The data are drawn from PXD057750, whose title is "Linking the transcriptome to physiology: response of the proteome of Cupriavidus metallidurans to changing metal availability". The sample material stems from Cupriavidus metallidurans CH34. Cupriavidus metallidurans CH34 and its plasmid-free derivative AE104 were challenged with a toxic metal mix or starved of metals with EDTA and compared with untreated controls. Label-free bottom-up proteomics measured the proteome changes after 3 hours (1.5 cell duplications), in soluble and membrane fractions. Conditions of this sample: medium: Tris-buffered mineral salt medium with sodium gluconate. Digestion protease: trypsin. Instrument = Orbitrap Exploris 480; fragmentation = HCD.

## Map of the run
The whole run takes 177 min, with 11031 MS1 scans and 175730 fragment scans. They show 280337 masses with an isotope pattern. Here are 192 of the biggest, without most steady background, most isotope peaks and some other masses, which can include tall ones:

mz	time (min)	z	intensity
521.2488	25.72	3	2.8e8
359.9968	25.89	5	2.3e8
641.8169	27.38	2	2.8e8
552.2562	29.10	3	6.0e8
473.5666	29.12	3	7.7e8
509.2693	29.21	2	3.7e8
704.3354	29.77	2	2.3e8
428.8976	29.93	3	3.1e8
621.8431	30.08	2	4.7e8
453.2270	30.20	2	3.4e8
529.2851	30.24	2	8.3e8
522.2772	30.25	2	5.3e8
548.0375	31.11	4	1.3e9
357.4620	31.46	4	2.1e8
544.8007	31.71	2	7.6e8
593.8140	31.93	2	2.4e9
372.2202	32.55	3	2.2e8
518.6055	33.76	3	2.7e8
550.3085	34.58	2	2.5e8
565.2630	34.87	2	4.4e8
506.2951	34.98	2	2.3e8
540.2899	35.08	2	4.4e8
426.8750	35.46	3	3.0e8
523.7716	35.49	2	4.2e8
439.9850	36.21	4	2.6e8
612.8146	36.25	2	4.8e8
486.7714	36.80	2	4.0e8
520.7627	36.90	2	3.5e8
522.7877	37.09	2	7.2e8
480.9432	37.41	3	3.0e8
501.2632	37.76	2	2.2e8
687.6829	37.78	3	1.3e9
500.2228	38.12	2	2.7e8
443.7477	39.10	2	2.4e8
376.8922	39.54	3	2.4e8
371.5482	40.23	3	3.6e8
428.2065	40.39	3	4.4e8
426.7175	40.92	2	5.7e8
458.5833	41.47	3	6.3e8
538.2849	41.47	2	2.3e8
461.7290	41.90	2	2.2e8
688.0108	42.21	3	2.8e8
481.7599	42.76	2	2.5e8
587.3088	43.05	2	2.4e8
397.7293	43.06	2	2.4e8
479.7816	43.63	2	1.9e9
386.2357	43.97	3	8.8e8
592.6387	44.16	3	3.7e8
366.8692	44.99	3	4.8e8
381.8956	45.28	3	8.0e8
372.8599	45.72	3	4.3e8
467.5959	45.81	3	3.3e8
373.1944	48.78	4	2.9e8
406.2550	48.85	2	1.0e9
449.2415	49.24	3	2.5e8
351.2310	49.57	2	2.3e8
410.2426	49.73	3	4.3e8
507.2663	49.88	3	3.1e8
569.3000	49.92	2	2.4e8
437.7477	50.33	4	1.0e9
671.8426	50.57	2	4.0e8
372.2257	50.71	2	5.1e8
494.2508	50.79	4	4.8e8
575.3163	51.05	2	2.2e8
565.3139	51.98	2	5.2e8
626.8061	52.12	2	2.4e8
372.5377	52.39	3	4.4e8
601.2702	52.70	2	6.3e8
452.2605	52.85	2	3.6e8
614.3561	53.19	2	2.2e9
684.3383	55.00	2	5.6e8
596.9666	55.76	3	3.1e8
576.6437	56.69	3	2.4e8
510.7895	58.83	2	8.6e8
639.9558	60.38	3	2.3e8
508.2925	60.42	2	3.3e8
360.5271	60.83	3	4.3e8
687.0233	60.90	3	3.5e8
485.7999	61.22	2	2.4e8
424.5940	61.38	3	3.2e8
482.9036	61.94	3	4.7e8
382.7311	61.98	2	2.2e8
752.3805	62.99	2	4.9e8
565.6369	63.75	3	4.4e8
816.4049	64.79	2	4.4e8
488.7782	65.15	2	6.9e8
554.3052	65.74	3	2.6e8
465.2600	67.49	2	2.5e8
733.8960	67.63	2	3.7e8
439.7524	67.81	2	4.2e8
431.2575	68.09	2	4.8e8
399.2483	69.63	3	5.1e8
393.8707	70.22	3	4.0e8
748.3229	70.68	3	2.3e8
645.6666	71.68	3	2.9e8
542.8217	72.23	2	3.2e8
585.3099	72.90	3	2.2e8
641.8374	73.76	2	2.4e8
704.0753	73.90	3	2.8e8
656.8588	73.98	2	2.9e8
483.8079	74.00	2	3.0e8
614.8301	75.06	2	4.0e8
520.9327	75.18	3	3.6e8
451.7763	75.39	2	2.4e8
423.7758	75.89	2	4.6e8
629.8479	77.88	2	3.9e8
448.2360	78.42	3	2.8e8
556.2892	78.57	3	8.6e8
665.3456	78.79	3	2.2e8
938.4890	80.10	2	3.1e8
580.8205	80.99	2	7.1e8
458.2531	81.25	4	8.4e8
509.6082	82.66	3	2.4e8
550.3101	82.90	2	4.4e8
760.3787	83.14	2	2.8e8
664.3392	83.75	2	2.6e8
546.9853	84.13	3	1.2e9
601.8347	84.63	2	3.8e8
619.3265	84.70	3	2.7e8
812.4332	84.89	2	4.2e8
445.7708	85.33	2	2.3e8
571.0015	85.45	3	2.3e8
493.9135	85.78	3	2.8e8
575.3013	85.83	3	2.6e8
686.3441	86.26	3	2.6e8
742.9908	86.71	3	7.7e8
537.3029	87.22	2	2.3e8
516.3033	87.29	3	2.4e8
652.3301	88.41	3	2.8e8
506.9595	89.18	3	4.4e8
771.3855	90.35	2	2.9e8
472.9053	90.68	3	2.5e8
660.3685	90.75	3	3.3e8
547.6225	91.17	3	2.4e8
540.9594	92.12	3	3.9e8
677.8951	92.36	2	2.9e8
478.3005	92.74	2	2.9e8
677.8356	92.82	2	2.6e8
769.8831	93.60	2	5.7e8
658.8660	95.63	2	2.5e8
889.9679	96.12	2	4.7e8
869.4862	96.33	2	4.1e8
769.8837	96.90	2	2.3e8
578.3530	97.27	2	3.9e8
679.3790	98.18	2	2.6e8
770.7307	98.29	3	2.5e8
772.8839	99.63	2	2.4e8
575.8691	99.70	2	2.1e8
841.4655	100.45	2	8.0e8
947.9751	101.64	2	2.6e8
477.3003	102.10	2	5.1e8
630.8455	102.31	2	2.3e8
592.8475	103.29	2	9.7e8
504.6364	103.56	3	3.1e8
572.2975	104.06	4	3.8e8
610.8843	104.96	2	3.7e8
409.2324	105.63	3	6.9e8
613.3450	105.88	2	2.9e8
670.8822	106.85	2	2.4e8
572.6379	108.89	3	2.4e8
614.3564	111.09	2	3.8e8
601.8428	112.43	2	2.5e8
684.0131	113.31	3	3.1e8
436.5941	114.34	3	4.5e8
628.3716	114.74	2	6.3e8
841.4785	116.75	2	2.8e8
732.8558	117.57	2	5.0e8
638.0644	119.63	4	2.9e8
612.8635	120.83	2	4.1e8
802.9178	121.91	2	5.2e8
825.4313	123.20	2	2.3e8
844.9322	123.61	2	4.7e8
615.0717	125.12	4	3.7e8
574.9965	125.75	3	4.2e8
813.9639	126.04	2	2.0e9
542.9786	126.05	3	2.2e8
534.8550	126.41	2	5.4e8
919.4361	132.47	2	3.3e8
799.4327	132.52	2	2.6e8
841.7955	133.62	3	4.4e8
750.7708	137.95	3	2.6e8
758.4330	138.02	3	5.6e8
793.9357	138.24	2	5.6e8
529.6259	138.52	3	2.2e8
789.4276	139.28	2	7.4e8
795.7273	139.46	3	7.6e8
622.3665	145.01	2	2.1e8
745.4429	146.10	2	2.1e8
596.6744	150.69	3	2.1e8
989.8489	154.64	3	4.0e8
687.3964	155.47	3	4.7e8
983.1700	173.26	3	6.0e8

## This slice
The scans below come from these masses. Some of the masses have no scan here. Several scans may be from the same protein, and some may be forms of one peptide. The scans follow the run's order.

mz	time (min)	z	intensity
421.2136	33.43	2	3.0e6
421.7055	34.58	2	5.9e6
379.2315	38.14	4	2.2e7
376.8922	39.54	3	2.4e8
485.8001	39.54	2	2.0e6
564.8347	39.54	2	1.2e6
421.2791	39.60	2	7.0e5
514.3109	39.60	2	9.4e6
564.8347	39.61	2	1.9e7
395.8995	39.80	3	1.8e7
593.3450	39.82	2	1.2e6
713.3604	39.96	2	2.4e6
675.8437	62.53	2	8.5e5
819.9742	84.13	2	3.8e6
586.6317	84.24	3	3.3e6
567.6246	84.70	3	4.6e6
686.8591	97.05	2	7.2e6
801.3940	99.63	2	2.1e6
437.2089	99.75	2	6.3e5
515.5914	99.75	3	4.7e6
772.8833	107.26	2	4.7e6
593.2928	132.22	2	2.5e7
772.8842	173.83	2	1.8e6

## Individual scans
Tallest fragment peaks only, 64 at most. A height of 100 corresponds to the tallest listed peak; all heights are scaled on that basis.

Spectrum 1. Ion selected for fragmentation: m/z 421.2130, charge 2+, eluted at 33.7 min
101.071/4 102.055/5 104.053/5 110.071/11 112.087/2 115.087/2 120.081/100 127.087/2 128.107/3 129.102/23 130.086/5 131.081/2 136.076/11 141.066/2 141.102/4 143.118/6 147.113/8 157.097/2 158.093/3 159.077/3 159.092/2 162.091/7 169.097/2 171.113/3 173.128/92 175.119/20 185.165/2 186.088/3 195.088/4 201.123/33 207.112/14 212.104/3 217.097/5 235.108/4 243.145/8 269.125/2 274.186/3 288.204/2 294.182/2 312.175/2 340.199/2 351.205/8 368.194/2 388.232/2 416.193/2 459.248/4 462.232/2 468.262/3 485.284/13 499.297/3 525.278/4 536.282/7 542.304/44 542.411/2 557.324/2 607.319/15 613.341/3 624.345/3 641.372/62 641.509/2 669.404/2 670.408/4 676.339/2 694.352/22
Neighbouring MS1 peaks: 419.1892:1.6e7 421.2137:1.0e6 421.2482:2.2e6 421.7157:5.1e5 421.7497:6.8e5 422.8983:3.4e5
Interpretation: FSAGQGFK 99%
From: Histone-like bacterial DNA-binding protein (hupB, Q1LE15)
Marked peaks: 101.07 imm(Q); 120.08 imm(F); 129.10 y1-H2O; 130.09 y1-NH3; 147.11 y1; 207.11 a2; 217.10 b2-H2O; 235.11 b2; 294.18 y2; 351.21 y3; 462.23 y4-NH3; 536.28 y5; 607.32 y6; 676.34 y7-H2O; 694.35 y7

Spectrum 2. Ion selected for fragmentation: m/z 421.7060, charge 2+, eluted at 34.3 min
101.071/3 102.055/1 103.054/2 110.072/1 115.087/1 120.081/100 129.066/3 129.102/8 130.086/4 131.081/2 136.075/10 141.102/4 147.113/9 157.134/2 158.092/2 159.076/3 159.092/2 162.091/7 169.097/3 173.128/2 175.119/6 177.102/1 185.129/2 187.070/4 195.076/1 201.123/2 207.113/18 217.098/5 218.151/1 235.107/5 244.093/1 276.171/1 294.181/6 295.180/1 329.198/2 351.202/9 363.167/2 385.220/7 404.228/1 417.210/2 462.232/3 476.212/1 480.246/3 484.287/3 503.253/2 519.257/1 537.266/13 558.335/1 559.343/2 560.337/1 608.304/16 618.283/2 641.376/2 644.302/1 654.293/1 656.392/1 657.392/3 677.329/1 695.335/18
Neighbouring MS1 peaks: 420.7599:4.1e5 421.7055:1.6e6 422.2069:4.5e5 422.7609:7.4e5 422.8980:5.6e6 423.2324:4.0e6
Relative to scan 1, the neutral mass is about 0.99 Da heavier. Recurring here: scan 1's b2, y1, y2 and y3. Moved by the same mass: that scan's y5 to 537.27, y6 to 608.30, y7 to 695.34.
Interpretation: FSAGQ(+0.98)GFK 99%
From: Histone-like bacterial DNA-binding protein (hupB, Q1LE15)
Marked peaks: 101.07 AG-CO internal; 120.08 imm(F); 129.07 AG internal; 129.10 y1-H2O; 130.09 y1-NH3; 131.08 SA-CO internal; 147.11 y1; 159.08 SA internal; 187.07 GQ(+0.98) internal; 207.11 a2; 217.10 b2-H2O; 235.11 b2; 244.09 GQ(+0.98)G internal; 276.17 y2-H2O; 294.18 y2; 351.20 y3; 363.17 b4; 462.23 y4-H2O; 480.25 y4; 537.27 y5; 608.30 y6; 677.33 y7-H2O; 695.34 y7

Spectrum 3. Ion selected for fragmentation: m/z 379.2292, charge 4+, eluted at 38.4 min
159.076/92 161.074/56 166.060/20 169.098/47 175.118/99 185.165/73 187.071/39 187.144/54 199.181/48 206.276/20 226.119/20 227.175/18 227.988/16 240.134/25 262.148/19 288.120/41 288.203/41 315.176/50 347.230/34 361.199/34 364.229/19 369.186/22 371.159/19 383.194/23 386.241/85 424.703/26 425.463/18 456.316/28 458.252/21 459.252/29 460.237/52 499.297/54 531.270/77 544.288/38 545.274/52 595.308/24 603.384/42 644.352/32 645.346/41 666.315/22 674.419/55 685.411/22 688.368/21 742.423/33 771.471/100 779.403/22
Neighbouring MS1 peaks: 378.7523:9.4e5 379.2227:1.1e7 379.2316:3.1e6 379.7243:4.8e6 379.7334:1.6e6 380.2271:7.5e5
Interpretation: TGETIKIPAAK(+57.02)TVK 40%; else something unlisted 60%
From: Histone-like bacterial DNA-binding protein (hupB, Q1LE15), if the peptide is right
Marked peaks: 159.08 b2; 240.13 PAA internal; 288.12 b3; 347.23 y3; 371.16 b4-H2O; 386.24 y7^2+; 456.32 TIKI internal; 603.38 y5; 674.42 y6; 771.47 y7

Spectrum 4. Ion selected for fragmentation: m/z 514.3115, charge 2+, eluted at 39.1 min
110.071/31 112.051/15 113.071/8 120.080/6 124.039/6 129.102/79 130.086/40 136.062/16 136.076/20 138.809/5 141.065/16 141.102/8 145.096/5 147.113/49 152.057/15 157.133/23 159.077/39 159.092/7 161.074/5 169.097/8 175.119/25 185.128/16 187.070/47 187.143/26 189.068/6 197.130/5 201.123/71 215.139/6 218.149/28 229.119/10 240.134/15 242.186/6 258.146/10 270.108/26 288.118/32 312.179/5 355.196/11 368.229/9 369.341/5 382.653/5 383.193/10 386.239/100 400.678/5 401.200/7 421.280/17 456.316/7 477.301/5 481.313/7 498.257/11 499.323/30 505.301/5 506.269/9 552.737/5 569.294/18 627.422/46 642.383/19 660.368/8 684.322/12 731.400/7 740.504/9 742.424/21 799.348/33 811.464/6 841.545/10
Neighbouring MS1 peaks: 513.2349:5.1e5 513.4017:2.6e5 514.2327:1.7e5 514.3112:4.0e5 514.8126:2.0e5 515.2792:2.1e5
Interpretation: GETIKIPAAK 99%
From: Histone-like bacterial DNA-binding protein (hupB, Q1LE15)
Marked peaks: 129.10 y1-H2O; 130.09 y1-NH3; 141.10 PA-CO internal; 147.11 y1; 159.08 a2; 169.10 PA internal; 187.07 b2; 187.14 TI-CO internal; 197.13 TI-H2O internal; 201.12 y2-NH3; 215.14 TI internal; 218.15 y2; 240.13 PAA internal; 242.19 IK internal; 270.11 b3-H2O; 288.12 b3; 368.23 y4-H2O; 383.19 b4-H2O; 386.24 y4; 401.20 b4; 421.28 y8^2+; 456.32 TIKI internal; 499.32 y5; 505.30 parent-H2O^2+; 627.42 y6; 642.38 b6; 740.50 y7; 841.55 y8

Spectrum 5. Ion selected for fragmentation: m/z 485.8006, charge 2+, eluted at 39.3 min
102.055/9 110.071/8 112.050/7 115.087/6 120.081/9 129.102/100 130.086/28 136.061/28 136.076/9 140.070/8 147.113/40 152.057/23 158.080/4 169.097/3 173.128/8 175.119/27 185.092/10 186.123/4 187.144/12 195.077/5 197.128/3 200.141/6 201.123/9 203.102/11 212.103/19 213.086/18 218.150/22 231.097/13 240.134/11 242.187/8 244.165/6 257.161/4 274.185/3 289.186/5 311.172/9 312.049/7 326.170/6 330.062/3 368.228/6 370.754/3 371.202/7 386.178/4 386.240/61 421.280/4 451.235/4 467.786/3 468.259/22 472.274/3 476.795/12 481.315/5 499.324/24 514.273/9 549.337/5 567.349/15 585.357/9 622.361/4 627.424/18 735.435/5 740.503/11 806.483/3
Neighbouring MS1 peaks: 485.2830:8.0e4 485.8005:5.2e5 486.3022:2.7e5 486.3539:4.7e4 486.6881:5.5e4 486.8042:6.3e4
Against scan 4, the neutral mass is about 57.02 Da lighter. Recurring here: that scan's y1, y2, y4, y5, y6, y7 and y8^2+. Moved by the same mass: that scan's b3 to 231.10 (b2 here), b6 to 585.36 (b5 here).
Interpretation: ETIKIPAAK 99%
From: Histone-like bacterial DNA-binding protein (hupB, Q1LE15)
Marked peaks: 102.06 a1; 129.10 y1-H2O; 130.09 y1-NH3; 147.11 y1; 169.10 PA internal; 200.14 y2-H2O; 201.12 y2-NH3; 203.10 a2; 213.09 b2-H2O; 218.15 y2; 231.10 b2; 240.13 PAA internal; 242.19 IK internal; 289.19 y3; 326.17 b3-H2O; 368.23 y4-H2O; 370.75 y7^2+; 386.24 y4; 421.28 y8^2+; 472.27 b4; 476.80 parent-H2O^2+; 499.32 y5; 567.35 b5-H2O; 585.36 b5; 627.42 y6; 735.44 b7-H2O; 740.50 y7; 806.48 b8-H2O

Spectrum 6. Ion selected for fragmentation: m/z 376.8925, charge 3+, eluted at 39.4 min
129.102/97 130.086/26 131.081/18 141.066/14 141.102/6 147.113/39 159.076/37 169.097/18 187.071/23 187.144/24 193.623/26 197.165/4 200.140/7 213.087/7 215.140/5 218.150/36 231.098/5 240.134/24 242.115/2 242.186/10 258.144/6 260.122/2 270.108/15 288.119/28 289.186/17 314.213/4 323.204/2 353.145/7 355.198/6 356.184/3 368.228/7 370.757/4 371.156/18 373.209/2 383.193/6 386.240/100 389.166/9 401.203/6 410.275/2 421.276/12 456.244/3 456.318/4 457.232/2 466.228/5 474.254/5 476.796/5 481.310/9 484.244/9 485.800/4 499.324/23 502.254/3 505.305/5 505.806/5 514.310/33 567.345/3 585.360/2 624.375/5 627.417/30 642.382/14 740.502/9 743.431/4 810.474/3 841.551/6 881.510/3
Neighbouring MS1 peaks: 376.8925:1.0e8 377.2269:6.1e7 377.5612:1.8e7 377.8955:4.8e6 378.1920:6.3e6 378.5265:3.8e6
Compared with scan 4, the neutral mass is about 101.05 Da heavier. The peaks in common include that scan's y1, y2, y4, y5, y6, y7, y8 and y8^2+. Shifted by that mass: scan 4's b2 to 288.12 (b3 here), b3 to 389.17 (b4 here), b4 to 502.25 (b5 here), b6 to 743.43 (b7 here).
Interpretation: TGETIKIPAAK 99%
From: Histone-like bacterial DNA-binding protein (hupB, Q1LE15)
Marked peaks: 129.10 y1-H2O; 130.09 y1-NH3; 131.08 a2; 141.07 b2-H2O; 141.10 PA-CO internal; 147.11 y1; 159.08 b2; 169.10 PA internal; 187.07 GE internal; 187.14 TI-CO internal; 193.62 y4^2+; 200.14 y2-H2O; 213.09 ET-H2O internal; 215.14 TI internal; 218.15 y2; 231.10 ET internal; 240.13 PAA internal; 242.19 IK internal; 260.12 a3; 270.11 b3-H2O; 288.12 b3; 289.19 y3; 314.21 y6^2+; 368.23 y4-H2O; 370.76 y7^2+; 371.16 b4-H2O; 386.24 y4; 389.17 b4; 401.20 GETI internal; 410.28 KIPA internal; 421.28 y8^2+; 456.32 TIKI internal; 474.25 a5; 476.80 y9-H2O^2+; 484.24 b5-H2O; 485.80 y9^2+; 499.32 y5; 502.25 b5; 505.31 y10-H2O^2+; 505.81 y10-H2O^2+ M+1; 514.31 y10^2+; 627.42 y6; 740.50 y7; 743.43 b7; 841.55 y8

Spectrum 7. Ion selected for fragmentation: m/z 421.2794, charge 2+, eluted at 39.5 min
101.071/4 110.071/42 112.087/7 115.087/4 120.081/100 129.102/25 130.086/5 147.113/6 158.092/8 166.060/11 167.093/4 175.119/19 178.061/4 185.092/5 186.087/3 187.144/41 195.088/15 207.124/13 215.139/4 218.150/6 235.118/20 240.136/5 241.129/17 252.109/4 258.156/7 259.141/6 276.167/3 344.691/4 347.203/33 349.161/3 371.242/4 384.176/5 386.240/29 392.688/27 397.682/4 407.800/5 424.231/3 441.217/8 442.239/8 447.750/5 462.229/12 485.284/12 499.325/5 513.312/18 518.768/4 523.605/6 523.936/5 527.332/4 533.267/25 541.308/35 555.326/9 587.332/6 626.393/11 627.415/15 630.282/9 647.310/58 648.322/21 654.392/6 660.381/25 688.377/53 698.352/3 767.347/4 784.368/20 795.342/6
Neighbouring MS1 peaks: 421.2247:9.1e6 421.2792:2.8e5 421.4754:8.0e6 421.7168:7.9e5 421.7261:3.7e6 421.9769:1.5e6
Relative to scan 5, this peptide measures about 129.04 Da lighter. The peaks in common include scan 5's y1, y2, y4, y5 and y6.
Interpretation: TIKIPAAK 75%; else something unlisted 25%
From: Histone-like bacterial DNA-binding protein (hupB, Q1LE15), if the peptide is right
Marked peaks: 129.10 y1-H2O; 130.09 y1-NH3; 147.11 y1; 187.14 a2; 215.14 b2; 218.15 y2; 386.24 y4; 499.33 y5; 627.42 y6

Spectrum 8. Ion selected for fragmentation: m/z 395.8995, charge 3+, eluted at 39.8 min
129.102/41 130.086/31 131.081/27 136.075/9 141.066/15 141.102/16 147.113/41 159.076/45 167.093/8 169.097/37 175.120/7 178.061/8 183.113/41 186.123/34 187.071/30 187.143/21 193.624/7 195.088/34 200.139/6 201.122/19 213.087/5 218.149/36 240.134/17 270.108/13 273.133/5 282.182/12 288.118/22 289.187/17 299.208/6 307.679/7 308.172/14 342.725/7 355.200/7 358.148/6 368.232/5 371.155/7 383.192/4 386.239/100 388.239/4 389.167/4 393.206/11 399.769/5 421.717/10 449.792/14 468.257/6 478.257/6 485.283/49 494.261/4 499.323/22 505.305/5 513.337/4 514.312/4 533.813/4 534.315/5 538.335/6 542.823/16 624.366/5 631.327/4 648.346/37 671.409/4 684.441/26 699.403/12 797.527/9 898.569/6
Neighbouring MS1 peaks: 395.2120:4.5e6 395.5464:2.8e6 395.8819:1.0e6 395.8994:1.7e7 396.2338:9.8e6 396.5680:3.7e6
Compared with scan 6, this peptide measures about 57.02 Da heavier. The peaks in common include scan 6's b3, b4, y1, y2, y3, y4, y4^2+ and y5. Moved by the same mass, divided by the ion's charge: that scan's y6 to 684.44, y6^2+ to 342.73, y7 to 797.53, y8 to 898.57, y8^2+ to 449.79.
Interpretation: TGETIK(+57.02)IPAAK 90%
From: Histone-like bacterial DNA-binding protein (hupB, Q1LE15)
Marked peaks: 129.10 y1-H2O; 130.09 y1-NH3; 131.08 a2; 141.07 b2-H2O; 141.10 PA-CO internal; 147.11 y1; 159.08 b2; 169.10 PA internal; 187.07 GE internal; 193.62 y4^2+; 200.14 y2-H2O; 201.12 y2-NH3; 218.15 y2; 240.13 PAA internal; 270.11 b3-H2O; 282.18 IPA internal; 288.12 b3; 289.19 y3; 299.21 IK(+57.02) internal; 342.73 y6^2+; 368.23 y4-H2O; 371.16 b4-H2O; 386.24 y4; 389.17 b4; 449.79 y8^2+; 499.32 y5; 505.31 y9-H2O^2+; 513.34 TIK(+57.02)I internal; 514.31 y9^2+; 533.81 y10-H2O^2+; 534.32 y10-NH3^2+; 542.82 y10^2+; 684.44 y6; 797.53 y7; 898.57 y8

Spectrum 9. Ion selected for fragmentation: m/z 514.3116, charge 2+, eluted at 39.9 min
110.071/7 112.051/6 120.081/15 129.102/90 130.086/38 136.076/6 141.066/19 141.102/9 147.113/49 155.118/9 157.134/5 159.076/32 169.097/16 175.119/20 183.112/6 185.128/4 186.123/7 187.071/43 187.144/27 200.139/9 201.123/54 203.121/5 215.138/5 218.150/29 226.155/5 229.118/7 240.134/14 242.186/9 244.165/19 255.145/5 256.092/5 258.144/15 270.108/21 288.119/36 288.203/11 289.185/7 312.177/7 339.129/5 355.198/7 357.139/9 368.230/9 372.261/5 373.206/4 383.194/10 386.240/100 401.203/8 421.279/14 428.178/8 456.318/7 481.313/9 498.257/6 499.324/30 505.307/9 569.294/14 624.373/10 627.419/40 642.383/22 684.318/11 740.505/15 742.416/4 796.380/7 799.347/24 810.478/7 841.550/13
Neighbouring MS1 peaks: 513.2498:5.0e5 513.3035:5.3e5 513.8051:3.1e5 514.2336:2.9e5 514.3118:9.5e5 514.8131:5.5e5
The same precursor as scan 4. The peaks in common include that scan's y1, y2, y4, y5, y6, y7, y8 and y8^2+.
Interpretation: GETIKIPAAK 99%
From: Histone-like bacterial DNA-binding protein (hupB, Q1LE15)
Marked peaks: 129.10 y1-H2O; 130.09 y1-NH3; 141.10 PA-CO internal; 147.11 y1; 159.08 a2; 169.10 PA internal; 187.07 b2; 187.14 TI-CO internal; 200.14 y2-H2O; 201.12 y2-NH3; 215.14 TI internal; 218.15 y2; 240.13 PAA internal; 242.19 IK internal; 270.11 b3-H2O; 288.12 b3; 289.19 y3; 368.23 y4-H2O; 373.21 a4; 383.19 b4-H2O; 386.24 y4; 401.20 b4; 421.28 y8^2+; 456.32 TIKI internal; 499.32 y5; 505.31 parent-H2O^2+; 624.37 b6-H2O; 627.42 y6; 642.38 b6; 740.51 y7; 810.48 b8; 841.55 y8

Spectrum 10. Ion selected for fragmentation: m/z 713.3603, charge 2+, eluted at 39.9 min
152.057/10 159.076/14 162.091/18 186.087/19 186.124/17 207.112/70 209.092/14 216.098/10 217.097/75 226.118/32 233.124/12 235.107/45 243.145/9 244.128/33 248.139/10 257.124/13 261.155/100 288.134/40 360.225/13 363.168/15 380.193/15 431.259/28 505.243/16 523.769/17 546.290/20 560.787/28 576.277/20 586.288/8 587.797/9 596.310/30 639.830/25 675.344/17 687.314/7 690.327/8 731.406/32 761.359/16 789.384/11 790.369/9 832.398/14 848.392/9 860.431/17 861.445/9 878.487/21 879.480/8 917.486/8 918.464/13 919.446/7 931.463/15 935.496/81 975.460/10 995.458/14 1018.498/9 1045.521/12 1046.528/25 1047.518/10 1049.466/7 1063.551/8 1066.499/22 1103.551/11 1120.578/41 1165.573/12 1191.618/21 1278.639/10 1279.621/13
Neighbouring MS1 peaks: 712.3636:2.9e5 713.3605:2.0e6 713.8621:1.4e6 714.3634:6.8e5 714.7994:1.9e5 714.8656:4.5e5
Relative to scan 1, the neutral mass is about 584.29 Da heavier. Recurring here: that scan's b2. Moved by the same mass: that scan's y1 to 731.41 (y6 here), y2 to 878.49 (y7 here), y3 to 935.50 (y8 here), y5 to 1120.58 (y10 here), y6 to 1191.62 (y11 here).
Interpretation: FSAGQGFK(+57.02)DAVNK 75%; else something unlisted 25%
From: Histone-like bacterial DNA-binding protein (hupB, Q1LE15), if the peptide is right
Marked peaks: 159.08 SA internal; 186.09 GQ internal; 207.11 a2; 216.10 SAG internal; 217.10 b2-H2O; 235.11 b2; 243.15 y2-H2O; 244.13 y2-NH3; 257.12 AGQ internal; 261.16 y2; 288.13 b3-H2O; 360.23 y3; 363.17 b4; 431.26 y4; 505.24 GFK(+57.02)D internal; 523.77 y9-NH3^2+; 546.29 y5; 560.79 y10^2+; 587.80 y11-NH3^2+; 596.31 y11^2+; 639.83 y12^2+; 731.41 y6; 861.45 y7-NH3; 878.49 y7; 917.49 y8-H2O; 918.46 y8-NH3; 935.50 y8; 995.46 b9; 1046.53 y9-NH3; 1049.47 b10-NH3; 1063.55 y9; 1066.50 b10; 1103.55 y10-NH3; 1120.58 y10; 1165.57 b11; 1191.62 y11; 1278.64 y12; 1279.62 b12

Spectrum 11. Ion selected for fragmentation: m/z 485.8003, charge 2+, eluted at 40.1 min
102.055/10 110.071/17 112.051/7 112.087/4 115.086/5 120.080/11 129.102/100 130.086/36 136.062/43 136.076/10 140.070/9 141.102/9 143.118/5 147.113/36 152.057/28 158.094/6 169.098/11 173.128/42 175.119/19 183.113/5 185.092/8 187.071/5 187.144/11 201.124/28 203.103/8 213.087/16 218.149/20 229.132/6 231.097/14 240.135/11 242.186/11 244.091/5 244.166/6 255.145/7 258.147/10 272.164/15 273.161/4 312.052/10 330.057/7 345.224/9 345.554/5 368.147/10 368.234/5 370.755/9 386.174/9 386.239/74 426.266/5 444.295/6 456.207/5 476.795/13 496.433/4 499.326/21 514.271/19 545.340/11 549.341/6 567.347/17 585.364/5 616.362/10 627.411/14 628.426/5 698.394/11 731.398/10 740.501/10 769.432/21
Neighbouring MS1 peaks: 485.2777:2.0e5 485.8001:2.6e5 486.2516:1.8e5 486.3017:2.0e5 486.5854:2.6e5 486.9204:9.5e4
The same precursor as scan 5. Recurring here: scan 5's b2, b5, y1, y2, y4, y5, y7 and y7^2+.
Interpretation: ETIKIPAAK 99%
From: Histone-like bacterial DNA-binding protein (hupB, Q1LE15)
Marked peaks: 102.06 a1; 129.10 y1-H2O; 130.09 y1-NH3; 147.11 y1; 201.12 y2-NH3; 203.10 a2; 213.09 b2-H2O; 218.15 y2; 231.10 b2; 240.14 PAA internal; 272.16 y3-NH3; 370.76 y7^2+; 386.24 y4; 476.80 parent-H2O^2+; 499.33 y5; 567.35 b5-H2O; 585.36 b5; 740.50 y7

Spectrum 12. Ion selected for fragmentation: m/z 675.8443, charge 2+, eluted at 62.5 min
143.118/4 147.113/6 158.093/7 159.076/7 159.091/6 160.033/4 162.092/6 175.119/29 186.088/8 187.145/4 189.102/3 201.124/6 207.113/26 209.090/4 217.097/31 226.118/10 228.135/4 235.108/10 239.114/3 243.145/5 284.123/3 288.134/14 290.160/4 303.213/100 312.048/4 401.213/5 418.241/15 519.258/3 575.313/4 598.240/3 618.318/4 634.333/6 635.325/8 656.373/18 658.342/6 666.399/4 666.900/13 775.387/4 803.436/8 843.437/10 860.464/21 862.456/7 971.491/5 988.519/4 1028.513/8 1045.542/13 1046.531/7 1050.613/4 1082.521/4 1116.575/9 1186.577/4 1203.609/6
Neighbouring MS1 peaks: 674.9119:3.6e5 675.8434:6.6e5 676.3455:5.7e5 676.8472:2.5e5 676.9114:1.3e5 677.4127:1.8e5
Interpretation: FSAGQGFKD(-18.01)AVNK 30%; else something unlisted 70%
From: Histone-like bacterial DNA-binding protein (hupB, Q1LE15), if the peptide is right
Marked peaks: 147.11 y1; 207.11 a2; 217.10 b2-H2O; 235.11 b2; 243.15 y2-H2O; 288.13 b3-H2O; 656.37 y6; 803.44 y7; 843.44 y8-NH3; 860.46 y8; 971.49 y9-NH3; 988.52 y9; 1028.51 y10-NH3; 1045.54 y10; 1116.58 y11; 1203.61 y12

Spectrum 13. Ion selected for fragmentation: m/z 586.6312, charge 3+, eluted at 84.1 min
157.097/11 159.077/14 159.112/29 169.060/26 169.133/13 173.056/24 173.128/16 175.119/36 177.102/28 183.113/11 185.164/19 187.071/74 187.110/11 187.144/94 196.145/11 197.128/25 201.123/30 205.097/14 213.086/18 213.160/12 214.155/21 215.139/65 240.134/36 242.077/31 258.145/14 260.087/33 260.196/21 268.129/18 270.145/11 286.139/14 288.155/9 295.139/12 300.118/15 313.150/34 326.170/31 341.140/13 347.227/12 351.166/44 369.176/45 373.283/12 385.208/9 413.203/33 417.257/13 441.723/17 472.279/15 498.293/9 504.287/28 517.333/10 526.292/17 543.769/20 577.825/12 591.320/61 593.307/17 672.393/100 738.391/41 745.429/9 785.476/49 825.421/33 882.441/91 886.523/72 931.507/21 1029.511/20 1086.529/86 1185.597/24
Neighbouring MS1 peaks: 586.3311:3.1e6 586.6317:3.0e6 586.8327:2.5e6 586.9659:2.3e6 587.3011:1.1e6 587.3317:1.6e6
Interpretation: GDSVTLVGFGSFSSGK(+57.02)R 75%; else something unlisted 25%
From: Histone-like bacterial DNA-binding protein (hupB, Q1LE15), if the peptide is right
Marked peaks: 173.06 b2; 175.12 y1; 242.08 b3-H2O; 260.09 b3; 270.15 SVT-H2O internal; 288.16 SVT internal; 417.26 y3; 441.72 y8^2+; 504.29 y4; 543.77 y10^2+; 591.32 y5; 593.31 y11^2+; 738.39 y6; 825.42 y7; 882.44 y8; 1029.51 y9; 1086.53 y10; 1185.60 y11

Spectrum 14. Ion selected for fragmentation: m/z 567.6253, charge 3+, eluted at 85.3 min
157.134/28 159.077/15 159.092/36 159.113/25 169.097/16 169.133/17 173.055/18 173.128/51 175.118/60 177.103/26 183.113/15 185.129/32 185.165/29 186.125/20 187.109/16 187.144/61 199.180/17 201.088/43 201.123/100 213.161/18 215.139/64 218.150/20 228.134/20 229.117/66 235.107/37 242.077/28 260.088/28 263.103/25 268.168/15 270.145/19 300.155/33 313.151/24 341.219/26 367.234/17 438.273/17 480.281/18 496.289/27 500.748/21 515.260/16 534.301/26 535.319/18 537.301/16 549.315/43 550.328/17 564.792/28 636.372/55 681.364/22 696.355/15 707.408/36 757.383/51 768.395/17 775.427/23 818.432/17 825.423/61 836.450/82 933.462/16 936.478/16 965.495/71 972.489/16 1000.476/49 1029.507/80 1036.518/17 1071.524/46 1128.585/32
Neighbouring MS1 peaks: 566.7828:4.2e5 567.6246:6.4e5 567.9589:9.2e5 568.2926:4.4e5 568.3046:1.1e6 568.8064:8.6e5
Interpretation: GDSVTLVGFGSFSSGKR 99%
From: Histone-like bacterial DNA-binding protein (hupB, Q1LE15)
Marked peaks: 173.06 b2; 175.12 y1; 242.08 b3-H2O; 260.09 b3; 515.26 y10^2+; 534.30 y5; 564.79 y11^2+; 681.36 y6; 768.40 y7; 825.42 y8; 933.46 b10; 972.49 y9; 1029.51 y10; 1128.59 y11

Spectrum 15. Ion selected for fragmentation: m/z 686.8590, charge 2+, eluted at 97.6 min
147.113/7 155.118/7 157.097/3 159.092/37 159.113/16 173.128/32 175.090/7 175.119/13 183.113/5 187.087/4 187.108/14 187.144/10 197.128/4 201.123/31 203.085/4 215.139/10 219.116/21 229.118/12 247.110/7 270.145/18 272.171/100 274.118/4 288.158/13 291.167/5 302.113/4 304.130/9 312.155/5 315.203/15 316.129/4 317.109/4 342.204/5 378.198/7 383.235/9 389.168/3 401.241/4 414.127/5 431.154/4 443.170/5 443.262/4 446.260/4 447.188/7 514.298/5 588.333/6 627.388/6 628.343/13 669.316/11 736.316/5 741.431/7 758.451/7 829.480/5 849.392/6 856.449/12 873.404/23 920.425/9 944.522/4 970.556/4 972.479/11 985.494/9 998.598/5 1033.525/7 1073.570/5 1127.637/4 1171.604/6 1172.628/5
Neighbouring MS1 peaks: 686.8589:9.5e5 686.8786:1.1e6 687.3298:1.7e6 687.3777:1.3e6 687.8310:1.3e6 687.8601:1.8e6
Interpretation: SVTLVGFGSFSSGK 99%
From: Histone-like bacterial DNA-binding protein (hupB, Q1LE15)
Marked peaks: 147.11 y1; 159.11 a2; 187.11 b2; 270.15 b3-H2O; 288.16 b3; 291.17 y3; 378.20 y4; 383.24 b4-H2O; 401.24 b4; 669.32 y7; 873.40 y9; 972.48 y10

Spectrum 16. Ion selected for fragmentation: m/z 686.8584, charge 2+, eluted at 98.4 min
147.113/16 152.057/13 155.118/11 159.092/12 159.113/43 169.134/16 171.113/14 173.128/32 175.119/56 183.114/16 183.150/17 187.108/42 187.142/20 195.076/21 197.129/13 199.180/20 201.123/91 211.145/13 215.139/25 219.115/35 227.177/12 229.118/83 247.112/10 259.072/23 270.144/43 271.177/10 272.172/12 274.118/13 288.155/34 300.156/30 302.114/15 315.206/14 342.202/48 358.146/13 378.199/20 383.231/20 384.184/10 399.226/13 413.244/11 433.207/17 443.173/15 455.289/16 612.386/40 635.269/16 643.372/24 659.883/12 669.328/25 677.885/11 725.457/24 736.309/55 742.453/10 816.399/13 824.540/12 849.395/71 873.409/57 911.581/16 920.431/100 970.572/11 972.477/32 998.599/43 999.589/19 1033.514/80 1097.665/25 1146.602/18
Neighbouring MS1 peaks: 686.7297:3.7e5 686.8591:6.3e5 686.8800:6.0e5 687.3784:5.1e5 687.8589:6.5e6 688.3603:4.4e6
The same precursor as scan 15. Shared peaks include that scan's b2, b3, y1, y4, y7, y9 and y10.
Interpretation: SVTLVGFGSFSSGK 99%
From: Histone-like bacterial DNA-binding protein (hupB, Q1LE15)
Marked peaks: 147.11 y1; 159.11 a2; 187.11 b2; 270.14 b3-H2O; 288.16 b3; 378.20 y4; 383.23 b4-H2O; 669.33 y7; 873.41 y9; 972.48 y10

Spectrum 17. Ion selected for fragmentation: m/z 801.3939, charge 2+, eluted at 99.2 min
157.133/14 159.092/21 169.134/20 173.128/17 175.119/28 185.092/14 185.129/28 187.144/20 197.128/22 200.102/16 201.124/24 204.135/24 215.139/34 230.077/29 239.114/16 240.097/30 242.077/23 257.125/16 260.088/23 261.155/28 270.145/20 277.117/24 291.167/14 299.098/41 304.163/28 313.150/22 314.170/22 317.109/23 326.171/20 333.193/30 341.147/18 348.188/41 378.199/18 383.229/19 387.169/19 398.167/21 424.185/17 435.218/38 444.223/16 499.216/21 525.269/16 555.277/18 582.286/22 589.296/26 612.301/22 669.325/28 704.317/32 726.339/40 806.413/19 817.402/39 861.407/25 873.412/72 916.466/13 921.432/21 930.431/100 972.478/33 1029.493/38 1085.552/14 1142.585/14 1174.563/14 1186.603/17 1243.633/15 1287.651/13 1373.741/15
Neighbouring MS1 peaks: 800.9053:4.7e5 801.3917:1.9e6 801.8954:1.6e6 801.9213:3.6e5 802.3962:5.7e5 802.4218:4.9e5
Against scan 14, this peptide measures about 99.08 Da lighter. Recurring here: that scan's b3. Shifted by that mass: scan 14's y5 to 435.22 (y4 here), y6 to 582.29 (y5 here), y7 to 669.33 (y6 here), y8 to 726.34 (y7 here), y9 to 873.41 (y8 here).
Interpretation: GDSVTLVGFGSFSSGK(+57.02) 70%; else something unlisted 30%
From: Histone-like bacterial DNA-binding protein (hupB, Q1LE15), if the peptide is right
Marked peaks: 204.14 y1; 242.08 b3-H2O; 260.09 b3; 261.16 y2; 304.16 VGF internal; 341.15 b4-H2O; 348.19 y3; 435.22 y4; 555.28 b6-H2O; 582.29 y5; 669.33 y6; 726.34 y7; 873.41 y8; 930.43 y9; 1029.49 y10; 1142.59 y11; 1243.63 y12

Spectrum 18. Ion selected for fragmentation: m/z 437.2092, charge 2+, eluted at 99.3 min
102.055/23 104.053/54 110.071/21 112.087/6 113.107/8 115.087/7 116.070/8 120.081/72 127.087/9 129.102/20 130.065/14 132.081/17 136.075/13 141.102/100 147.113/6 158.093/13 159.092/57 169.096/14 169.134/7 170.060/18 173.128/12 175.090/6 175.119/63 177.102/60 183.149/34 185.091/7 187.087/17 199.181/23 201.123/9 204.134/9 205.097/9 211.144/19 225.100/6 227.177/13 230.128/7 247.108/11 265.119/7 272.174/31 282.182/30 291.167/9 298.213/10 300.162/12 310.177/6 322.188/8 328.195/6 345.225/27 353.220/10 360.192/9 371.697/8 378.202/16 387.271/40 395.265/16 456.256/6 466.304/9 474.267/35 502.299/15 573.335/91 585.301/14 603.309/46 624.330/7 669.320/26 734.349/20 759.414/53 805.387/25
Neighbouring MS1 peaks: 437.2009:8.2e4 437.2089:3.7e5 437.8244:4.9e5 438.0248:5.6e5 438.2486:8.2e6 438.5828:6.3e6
Compared with scan 16, this peptide measures about 499.30 Da lighter. Shared peaks include scan 16's y1, y4 and y7.
Interpretation: GFGSFSSGK 80%; else something unlisted 20%
From: Histone-like bacterial DNA-binding protein (hupB, Q1LE15), if the peptide is right
Marked peaks: 120.08 imm(F); 129.10 y1-H2O; 147.11 y1; 177.10 a2; 187.09 b2-H2O; 204.13 y2; 205.10 b2; 291.17 y3; 360.19 y4-H2O; 378.20 y4; 669.32 y7

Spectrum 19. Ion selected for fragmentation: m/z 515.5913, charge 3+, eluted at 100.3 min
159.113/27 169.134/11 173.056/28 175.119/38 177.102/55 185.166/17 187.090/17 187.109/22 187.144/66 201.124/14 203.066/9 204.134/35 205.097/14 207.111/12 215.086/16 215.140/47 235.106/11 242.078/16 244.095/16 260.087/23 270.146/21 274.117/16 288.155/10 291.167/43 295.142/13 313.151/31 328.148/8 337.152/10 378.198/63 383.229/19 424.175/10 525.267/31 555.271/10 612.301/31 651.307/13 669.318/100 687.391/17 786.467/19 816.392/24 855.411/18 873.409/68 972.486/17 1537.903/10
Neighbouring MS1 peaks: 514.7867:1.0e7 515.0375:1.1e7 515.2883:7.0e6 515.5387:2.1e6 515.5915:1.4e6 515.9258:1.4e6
Against scan 14, the neutral mass is about 156.10 Da lighter. Shared peaks include that scan's b2 and b3. Moved by the same mass: that scan's y5 to 378.20 (y4 here), y6 to 525.27 (y5 here), y7 to 612.30 (y6 here), y8 to 669.32 (y7 here), y9 to 816.39 (y8 here).
Interpretation: GDSVTLVGFGSFSSGK 99%
From: Histone-like bacterial DNA-binding protein (hupB, Q1LE15)
Marked peaks: 173.06 b2; 177.10 GF-CO internal; 187.11 y2-NH3; 187.14 TL-CO internal; 201.12 VT internal; 203.07 DS internal; 204.13 y2; 205.10 GF internal; 207.11 SF-CO internal; 215.14 TL internal; 235.11 SF internal; 242.08 b3-H2O; 260.09 b3; 270.15 SVT-H2O internal; 288.16 SVT internal; 291.17 y3; 378.20 y4; 525.27 y5; 555.27 b6-H2O; 612.30 y6; 651.31 y7-H2O; 669.32 y7; 816.39 y8; 855.41 y9-H2O; 873.41 y9; 972.49 y10

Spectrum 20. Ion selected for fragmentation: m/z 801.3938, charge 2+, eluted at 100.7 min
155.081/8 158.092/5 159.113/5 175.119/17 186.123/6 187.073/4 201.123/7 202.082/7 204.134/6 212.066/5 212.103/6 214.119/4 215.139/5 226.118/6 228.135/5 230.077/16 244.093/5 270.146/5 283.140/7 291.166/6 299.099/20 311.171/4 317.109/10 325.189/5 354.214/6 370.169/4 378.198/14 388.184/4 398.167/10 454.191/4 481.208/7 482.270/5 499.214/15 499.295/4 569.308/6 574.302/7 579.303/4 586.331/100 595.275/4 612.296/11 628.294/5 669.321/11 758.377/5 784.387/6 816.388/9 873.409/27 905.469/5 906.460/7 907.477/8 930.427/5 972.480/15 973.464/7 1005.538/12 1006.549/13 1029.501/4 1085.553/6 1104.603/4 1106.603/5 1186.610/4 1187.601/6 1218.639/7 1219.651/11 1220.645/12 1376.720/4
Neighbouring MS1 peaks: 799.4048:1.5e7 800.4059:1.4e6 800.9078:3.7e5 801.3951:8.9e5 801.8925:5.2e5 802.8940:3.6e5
Compared with scan 19, the neutral mass is about 57.02 Da heavier. Recurring here: that scan's y2, y3, y4, y6, y7, y8, y9 and y10. Moved by the same mass: that scan's b2 to 230.08, b3 to 317.11.
Interpretation: (+57.02)-GDSVTLVGFGSFSSGK 60%; else GD(+57.02)SVTLVGFGSFSSGK 10%; else something unlisted 30%
Too few site-determining ions to place the modification firmly.
From: Histone-like bacterial DNA-binding protein (hupB, Q1LE15), if the peptide is right
Marked peaks (top candidate): 186.12 y2-H2O; 202.08 a2; 204.13 y2; 212.07 b2-H2O; 230.08 b2; 291.17 y3; 299.10 b3-H2O; 317.11 b3; 378.20 y4; 398.17 b4-H2O; 499.21 b5-H2O; 595.28 y6-NH3; 612.30 y6; 669.32 y7; 816.39 y8; 873.41 y9; 972.48 y10; 1085.55 y11; 1186.61 y12

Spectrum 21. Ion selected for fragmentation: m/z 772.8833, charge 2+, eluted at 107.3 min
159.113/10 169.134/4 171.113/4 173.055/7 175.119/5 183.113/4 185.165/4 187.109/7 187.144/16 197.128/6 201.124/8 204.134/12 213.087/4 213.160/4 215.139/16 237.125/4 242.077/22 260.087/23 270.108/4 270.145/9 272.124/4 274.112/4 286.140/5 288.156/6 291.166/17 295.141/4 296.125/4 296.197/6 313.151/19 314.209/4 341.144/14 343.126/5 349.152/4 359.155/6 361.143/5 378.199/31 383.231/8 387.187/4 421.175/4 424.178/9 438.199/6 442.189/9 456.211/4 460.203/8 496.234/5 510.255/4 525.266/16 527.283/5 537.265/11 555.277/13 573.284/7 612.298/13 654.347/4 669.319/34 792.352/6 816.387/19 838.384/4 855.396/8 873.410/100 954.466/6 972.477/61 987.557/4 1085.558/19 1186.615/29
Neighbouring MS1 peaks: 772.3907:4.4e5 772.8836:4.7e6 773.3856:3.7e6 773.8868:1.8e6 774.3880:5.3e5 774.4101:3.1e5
Same neutral mass as scan 19, in a different charge state, but 7 min later. The peaks in common include scan 19's y3, y4, y5, y6, y7, y8, y9 and y10.
Interpretation: GDSVTLVGFGSFSSGK 99%
From: Histone-like bacterial DNA-binding protein (hupB, Q1LE15)
Marked peaks: 173.06 b2; 183.11 VT-H2O internal; 185.17 LV-CO internal; 187.11 y2-NH3; 187.14 TL-CO internal; 197.13 TL-H2O internal; 201.12 VT internal; 204.13 y2; 213.16 LV internal; 215.14 TL internal; 242.08 b3-H2O; 260.09 b3; 270.15 SVT-H2O internal; 288.16 SVT internal; 291.17 y3; 296.20 VTL-H2O internal; 314.21 VTL internal; 341.14 b4-H2O; 349.15 GFGS internal; 359.16 b4; 378.20 y4; 442.19 b5-H2O; 460.20 b5; 525.27 y5; 555.28 b6-H2O; 573.28 b6; 612.30 y6; 654.35 b7-H2O; 669.32 y7; 816.39 y8; 855.40 y9-H2O; 873.41 y9; 954.47 y10-H2O; 972.48 y10; 1085.56 y11; 1186.62 y12

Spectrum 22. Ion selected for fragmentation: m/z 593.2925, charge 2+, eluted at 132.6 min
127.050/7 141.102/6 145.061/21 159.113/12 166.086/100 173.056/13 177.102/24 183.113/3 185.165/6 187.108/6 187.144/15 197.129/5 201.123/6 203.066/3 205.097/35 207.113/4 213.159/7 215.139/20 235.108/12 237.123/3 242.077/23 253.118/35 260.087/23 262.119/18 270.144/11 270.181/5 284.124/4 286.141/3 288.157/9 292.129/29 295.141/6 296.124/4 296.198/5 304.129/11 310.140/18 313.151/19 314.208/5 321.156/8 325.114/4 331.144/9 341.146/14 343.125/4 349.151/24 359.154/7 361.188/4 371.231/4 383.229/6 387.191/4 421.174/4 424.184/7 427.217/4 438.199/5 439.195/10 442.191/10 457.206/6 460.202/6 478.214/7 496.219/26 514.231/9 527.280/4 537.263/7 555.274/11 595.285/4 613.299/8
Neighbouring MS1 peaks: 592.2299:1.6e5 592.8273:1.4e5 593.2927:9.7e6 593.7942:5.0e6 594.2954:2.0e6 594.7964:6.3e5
Relative to scan 21, the neutral mass is about 359.18 Da lighter. Shared peaks include that scan's b2, b3, b4 and b5. Moved by the same mass: that scan's y5 to 166.09 (y1 here), y6 to 253.12 (y2 here), y7 to 310.14 (y3 here), y8 to 457.21 (y4 here), y9 to 514.23 (y5 here).
Interpretation: GDSVTLVGFGSF 99%
From: Histone-like bacterial DNA-binding protein (hupB, Q1LE15)
Marked peaks: 145.06 a2; 159.11 SV-CO internal; 166.09 y1; 173.06 b2; 177.10 GF-CO internal; 183.11 VT-H2O internal; 185.17 LV-CO internal; 187.11 SV internal; 187.14 TL-CO internal; 197.13 TL-H2O internal; 201.12 VT internal; 203.07 DS internal; 205.10 GF internal; 213.16 LV internal; 215.14 TL internal; 235.11 y2-H2O; 242.08 b3-H2O; 253.12 y2; 260.09 b3; 262.12 GFG internal; 270.14 SVT-H2O internal; 270.18 LVG internal; 288.16 SVT internal; 292.13 y3-H2O; 296.20 VTL-H2O internal; 310.14 y3; 314.21 VTL internal; 341.15 b4-H2O; 349.15 GFGS internal; 359.15 b4; 361.19 VGFG internal; 371.23 TLVG internal; 439.20 y4-H2O; 442.19 b5-H2O; 457.21 y4; 460.20 b5; 496.22 y5-H2O; 514.23 y5; 555.27 b6-H2O; 595.29 y6-H2O; 613.30 y6

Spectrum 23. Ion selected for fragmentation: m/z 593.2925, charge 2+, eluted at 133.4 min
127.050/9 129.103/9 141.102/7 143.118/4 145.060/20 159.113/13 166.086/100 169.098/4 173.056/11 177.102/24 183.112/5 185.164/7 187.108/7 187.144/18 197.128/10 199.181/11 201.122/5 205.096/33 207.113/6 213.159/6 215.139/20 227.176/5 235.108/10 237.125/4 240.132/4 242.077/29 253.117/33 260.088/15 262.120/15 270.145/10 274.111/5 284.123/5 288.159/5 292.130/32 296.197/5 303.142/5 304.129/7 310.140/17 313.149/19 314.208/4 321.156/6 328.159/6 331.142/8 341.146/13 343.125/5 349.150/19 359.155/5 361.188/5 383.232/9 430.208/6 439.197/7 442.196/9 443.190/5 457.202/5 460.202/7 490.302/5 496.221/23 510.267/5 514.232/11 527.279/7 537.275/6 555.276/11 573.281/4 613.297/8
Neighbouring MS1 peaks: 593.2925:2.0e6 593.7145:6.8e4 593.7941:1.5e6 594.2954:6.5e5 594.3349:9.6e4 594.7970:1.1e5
Same precursor as scan 22. Recurring here: that scan's b4, b5, y1, y2, y3, y4, y5 and y6.
Interpretation: GDSVTLVGFGSF 99%
From: Histone-like bacterial DNA-binding protein (hupB, Q1LE15)
Marked peaks: 145.06 a2; 159.11 SV-CO internal; 166.09 y1; 169.10 SV-H2O internal; 173.06 b2; 177.10 GF-CO internal; 183.11 VT-H2O internal; 185.16 LV-CO internal; 187.11 SV internal; 187.14 TL-CO internal; 197.13 TL-H2O internal; 201.12 VT internal; 205.10 GF internal; 213.16 LV internal; 215.14 TL internal; 235.11 y2-H2O; 242.08 b3-H2O; 253.12 y2; 260.09 b3; 262.12 GFG internal; 292.13 y3-H2O; 296.20 VTL-H2O internal; 310.14 y3; 314.21 VTL internal; 341.15 b4-H2O; 349.15 GFGS internal; 359.16 b4; 361.19 VGFG internal; 439.20 y4-H2O; 442.20 b5-H2O; 457.20 y4; 460.20 b5; 496.22 y5-H2O; 514.23 y5; 555.28 b6-H2O; 573.28 b6; 613.30 y6

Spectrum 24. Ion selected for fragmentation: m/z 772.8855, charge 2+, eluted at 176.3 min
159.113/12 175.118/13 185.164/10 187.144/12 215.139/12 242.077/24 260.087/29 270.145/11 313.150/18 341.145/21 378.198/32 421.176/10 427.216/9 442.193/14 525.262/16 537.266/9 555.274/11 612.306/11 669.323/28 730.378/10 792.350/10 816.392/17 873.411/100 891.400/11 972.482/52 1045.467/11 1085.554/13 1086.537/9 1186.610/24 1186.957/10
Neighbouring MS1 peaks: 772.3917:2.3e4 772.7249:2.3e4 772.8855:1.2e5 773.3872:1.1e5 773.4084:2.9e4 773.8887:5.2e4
The same neutral mass as scan 19, at another charge, but 76 min later. Shared peaks include that scan's b3, y4, y5, y6, y7, y8, y9 and y10.
Interpretation: GDSVTLVGFGSFSSGK 99%
From: Histone-like bacterial DNA-binding protein (hupB, Q1LE15)
Marked peaks: 187.14 TL-CO internal; 215.14 TL internal; 242.08 b3-H2O; 260.09 b3; 341.15 b4-H2O; 378.20 y4; 442.19 b5-H2O; 525.26 y5; 555.27 b6-H2O; 612.31 y6; 669.32 y7; 816.39 y8; 873.41 y9; 972.48 y10; 1085.55 y11; 1186.61 y12

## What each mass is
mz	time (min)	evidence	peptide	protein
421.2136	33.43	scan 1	FSAGQGFK	hupB
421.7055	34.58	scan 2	FSAGQ(+0.98)GFK	hupB
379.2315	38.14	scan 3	TGETIKIPAAK(+57.02)TVK (only a guess)	hupB, if the peptide is right
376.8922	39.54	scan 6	TGETIKIPAAK	hupB
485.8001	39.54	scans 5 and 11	ETIKIPAAK	hupB
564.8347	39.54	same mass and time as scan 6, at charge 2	TGETIKIPAAK	hupB
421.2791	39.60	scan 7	TIKIPAAK (uncertain)	hupB, if the peptide is right
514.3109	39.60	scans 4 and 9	GETIKIPAAK	hupB
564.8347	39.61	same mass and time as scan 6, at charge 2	TGETIKIPAAK	hupB
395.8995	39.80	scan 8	TGETIK(+57.02)IPAAK	hupB
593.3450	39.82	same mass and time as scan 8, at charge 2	TGETIK(+57.02)IPAAK	hupB
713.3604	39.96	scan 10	FSAGQGFK(+57.02)DAVNK (uncertain)	hupB, if the peptide is right
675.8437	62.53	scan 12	FSAGQGFKD(-18.01)AVNK (only a guess)	hupB, if the peptide is right
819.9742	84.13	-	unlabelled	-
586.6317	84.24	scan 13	GDSVTLVGFGSFSSGK(+57.02)R (uncertain)	hupB, if the peptide is right
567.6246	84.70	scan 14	GDSVTLVGFGSFSSGKR	hupB
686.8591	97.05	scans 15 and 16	SVTLVGFGSFSSGK	hupB
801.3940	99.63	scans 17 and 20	GDSVTLVGFGSFSSGK(+57.02) (uncertain)	hupB, if the peptide is right
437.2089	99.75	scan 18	GFGSFSSGK (uncertain)	hupB, if the peptide is right
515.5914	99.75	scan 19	GDSVTLVGFGSFSSGK	hupB
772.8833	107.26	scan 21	GDSVTLVGFGSFSSGK	hupB
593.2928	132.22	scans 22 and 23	GDSVTLVGFGSF	hupB
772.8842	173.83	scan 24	GDSVTLVGFGSFSSGK	hupB

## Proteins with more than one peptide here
- Scans 1, 2, 4, 5, 6, 8, 9, 11, 14, 15, 16, 19, 21, 22, 23 and 24: 8 peptides of Histone-like bacterial DNA-binding protein (hupB, Q1LE15). These scans cover residues 39-55, 65-75 and 79-86 of its 93 residues. Scans 3, 7, 10, 12, 13, 17, 18 and 20 may belong here too.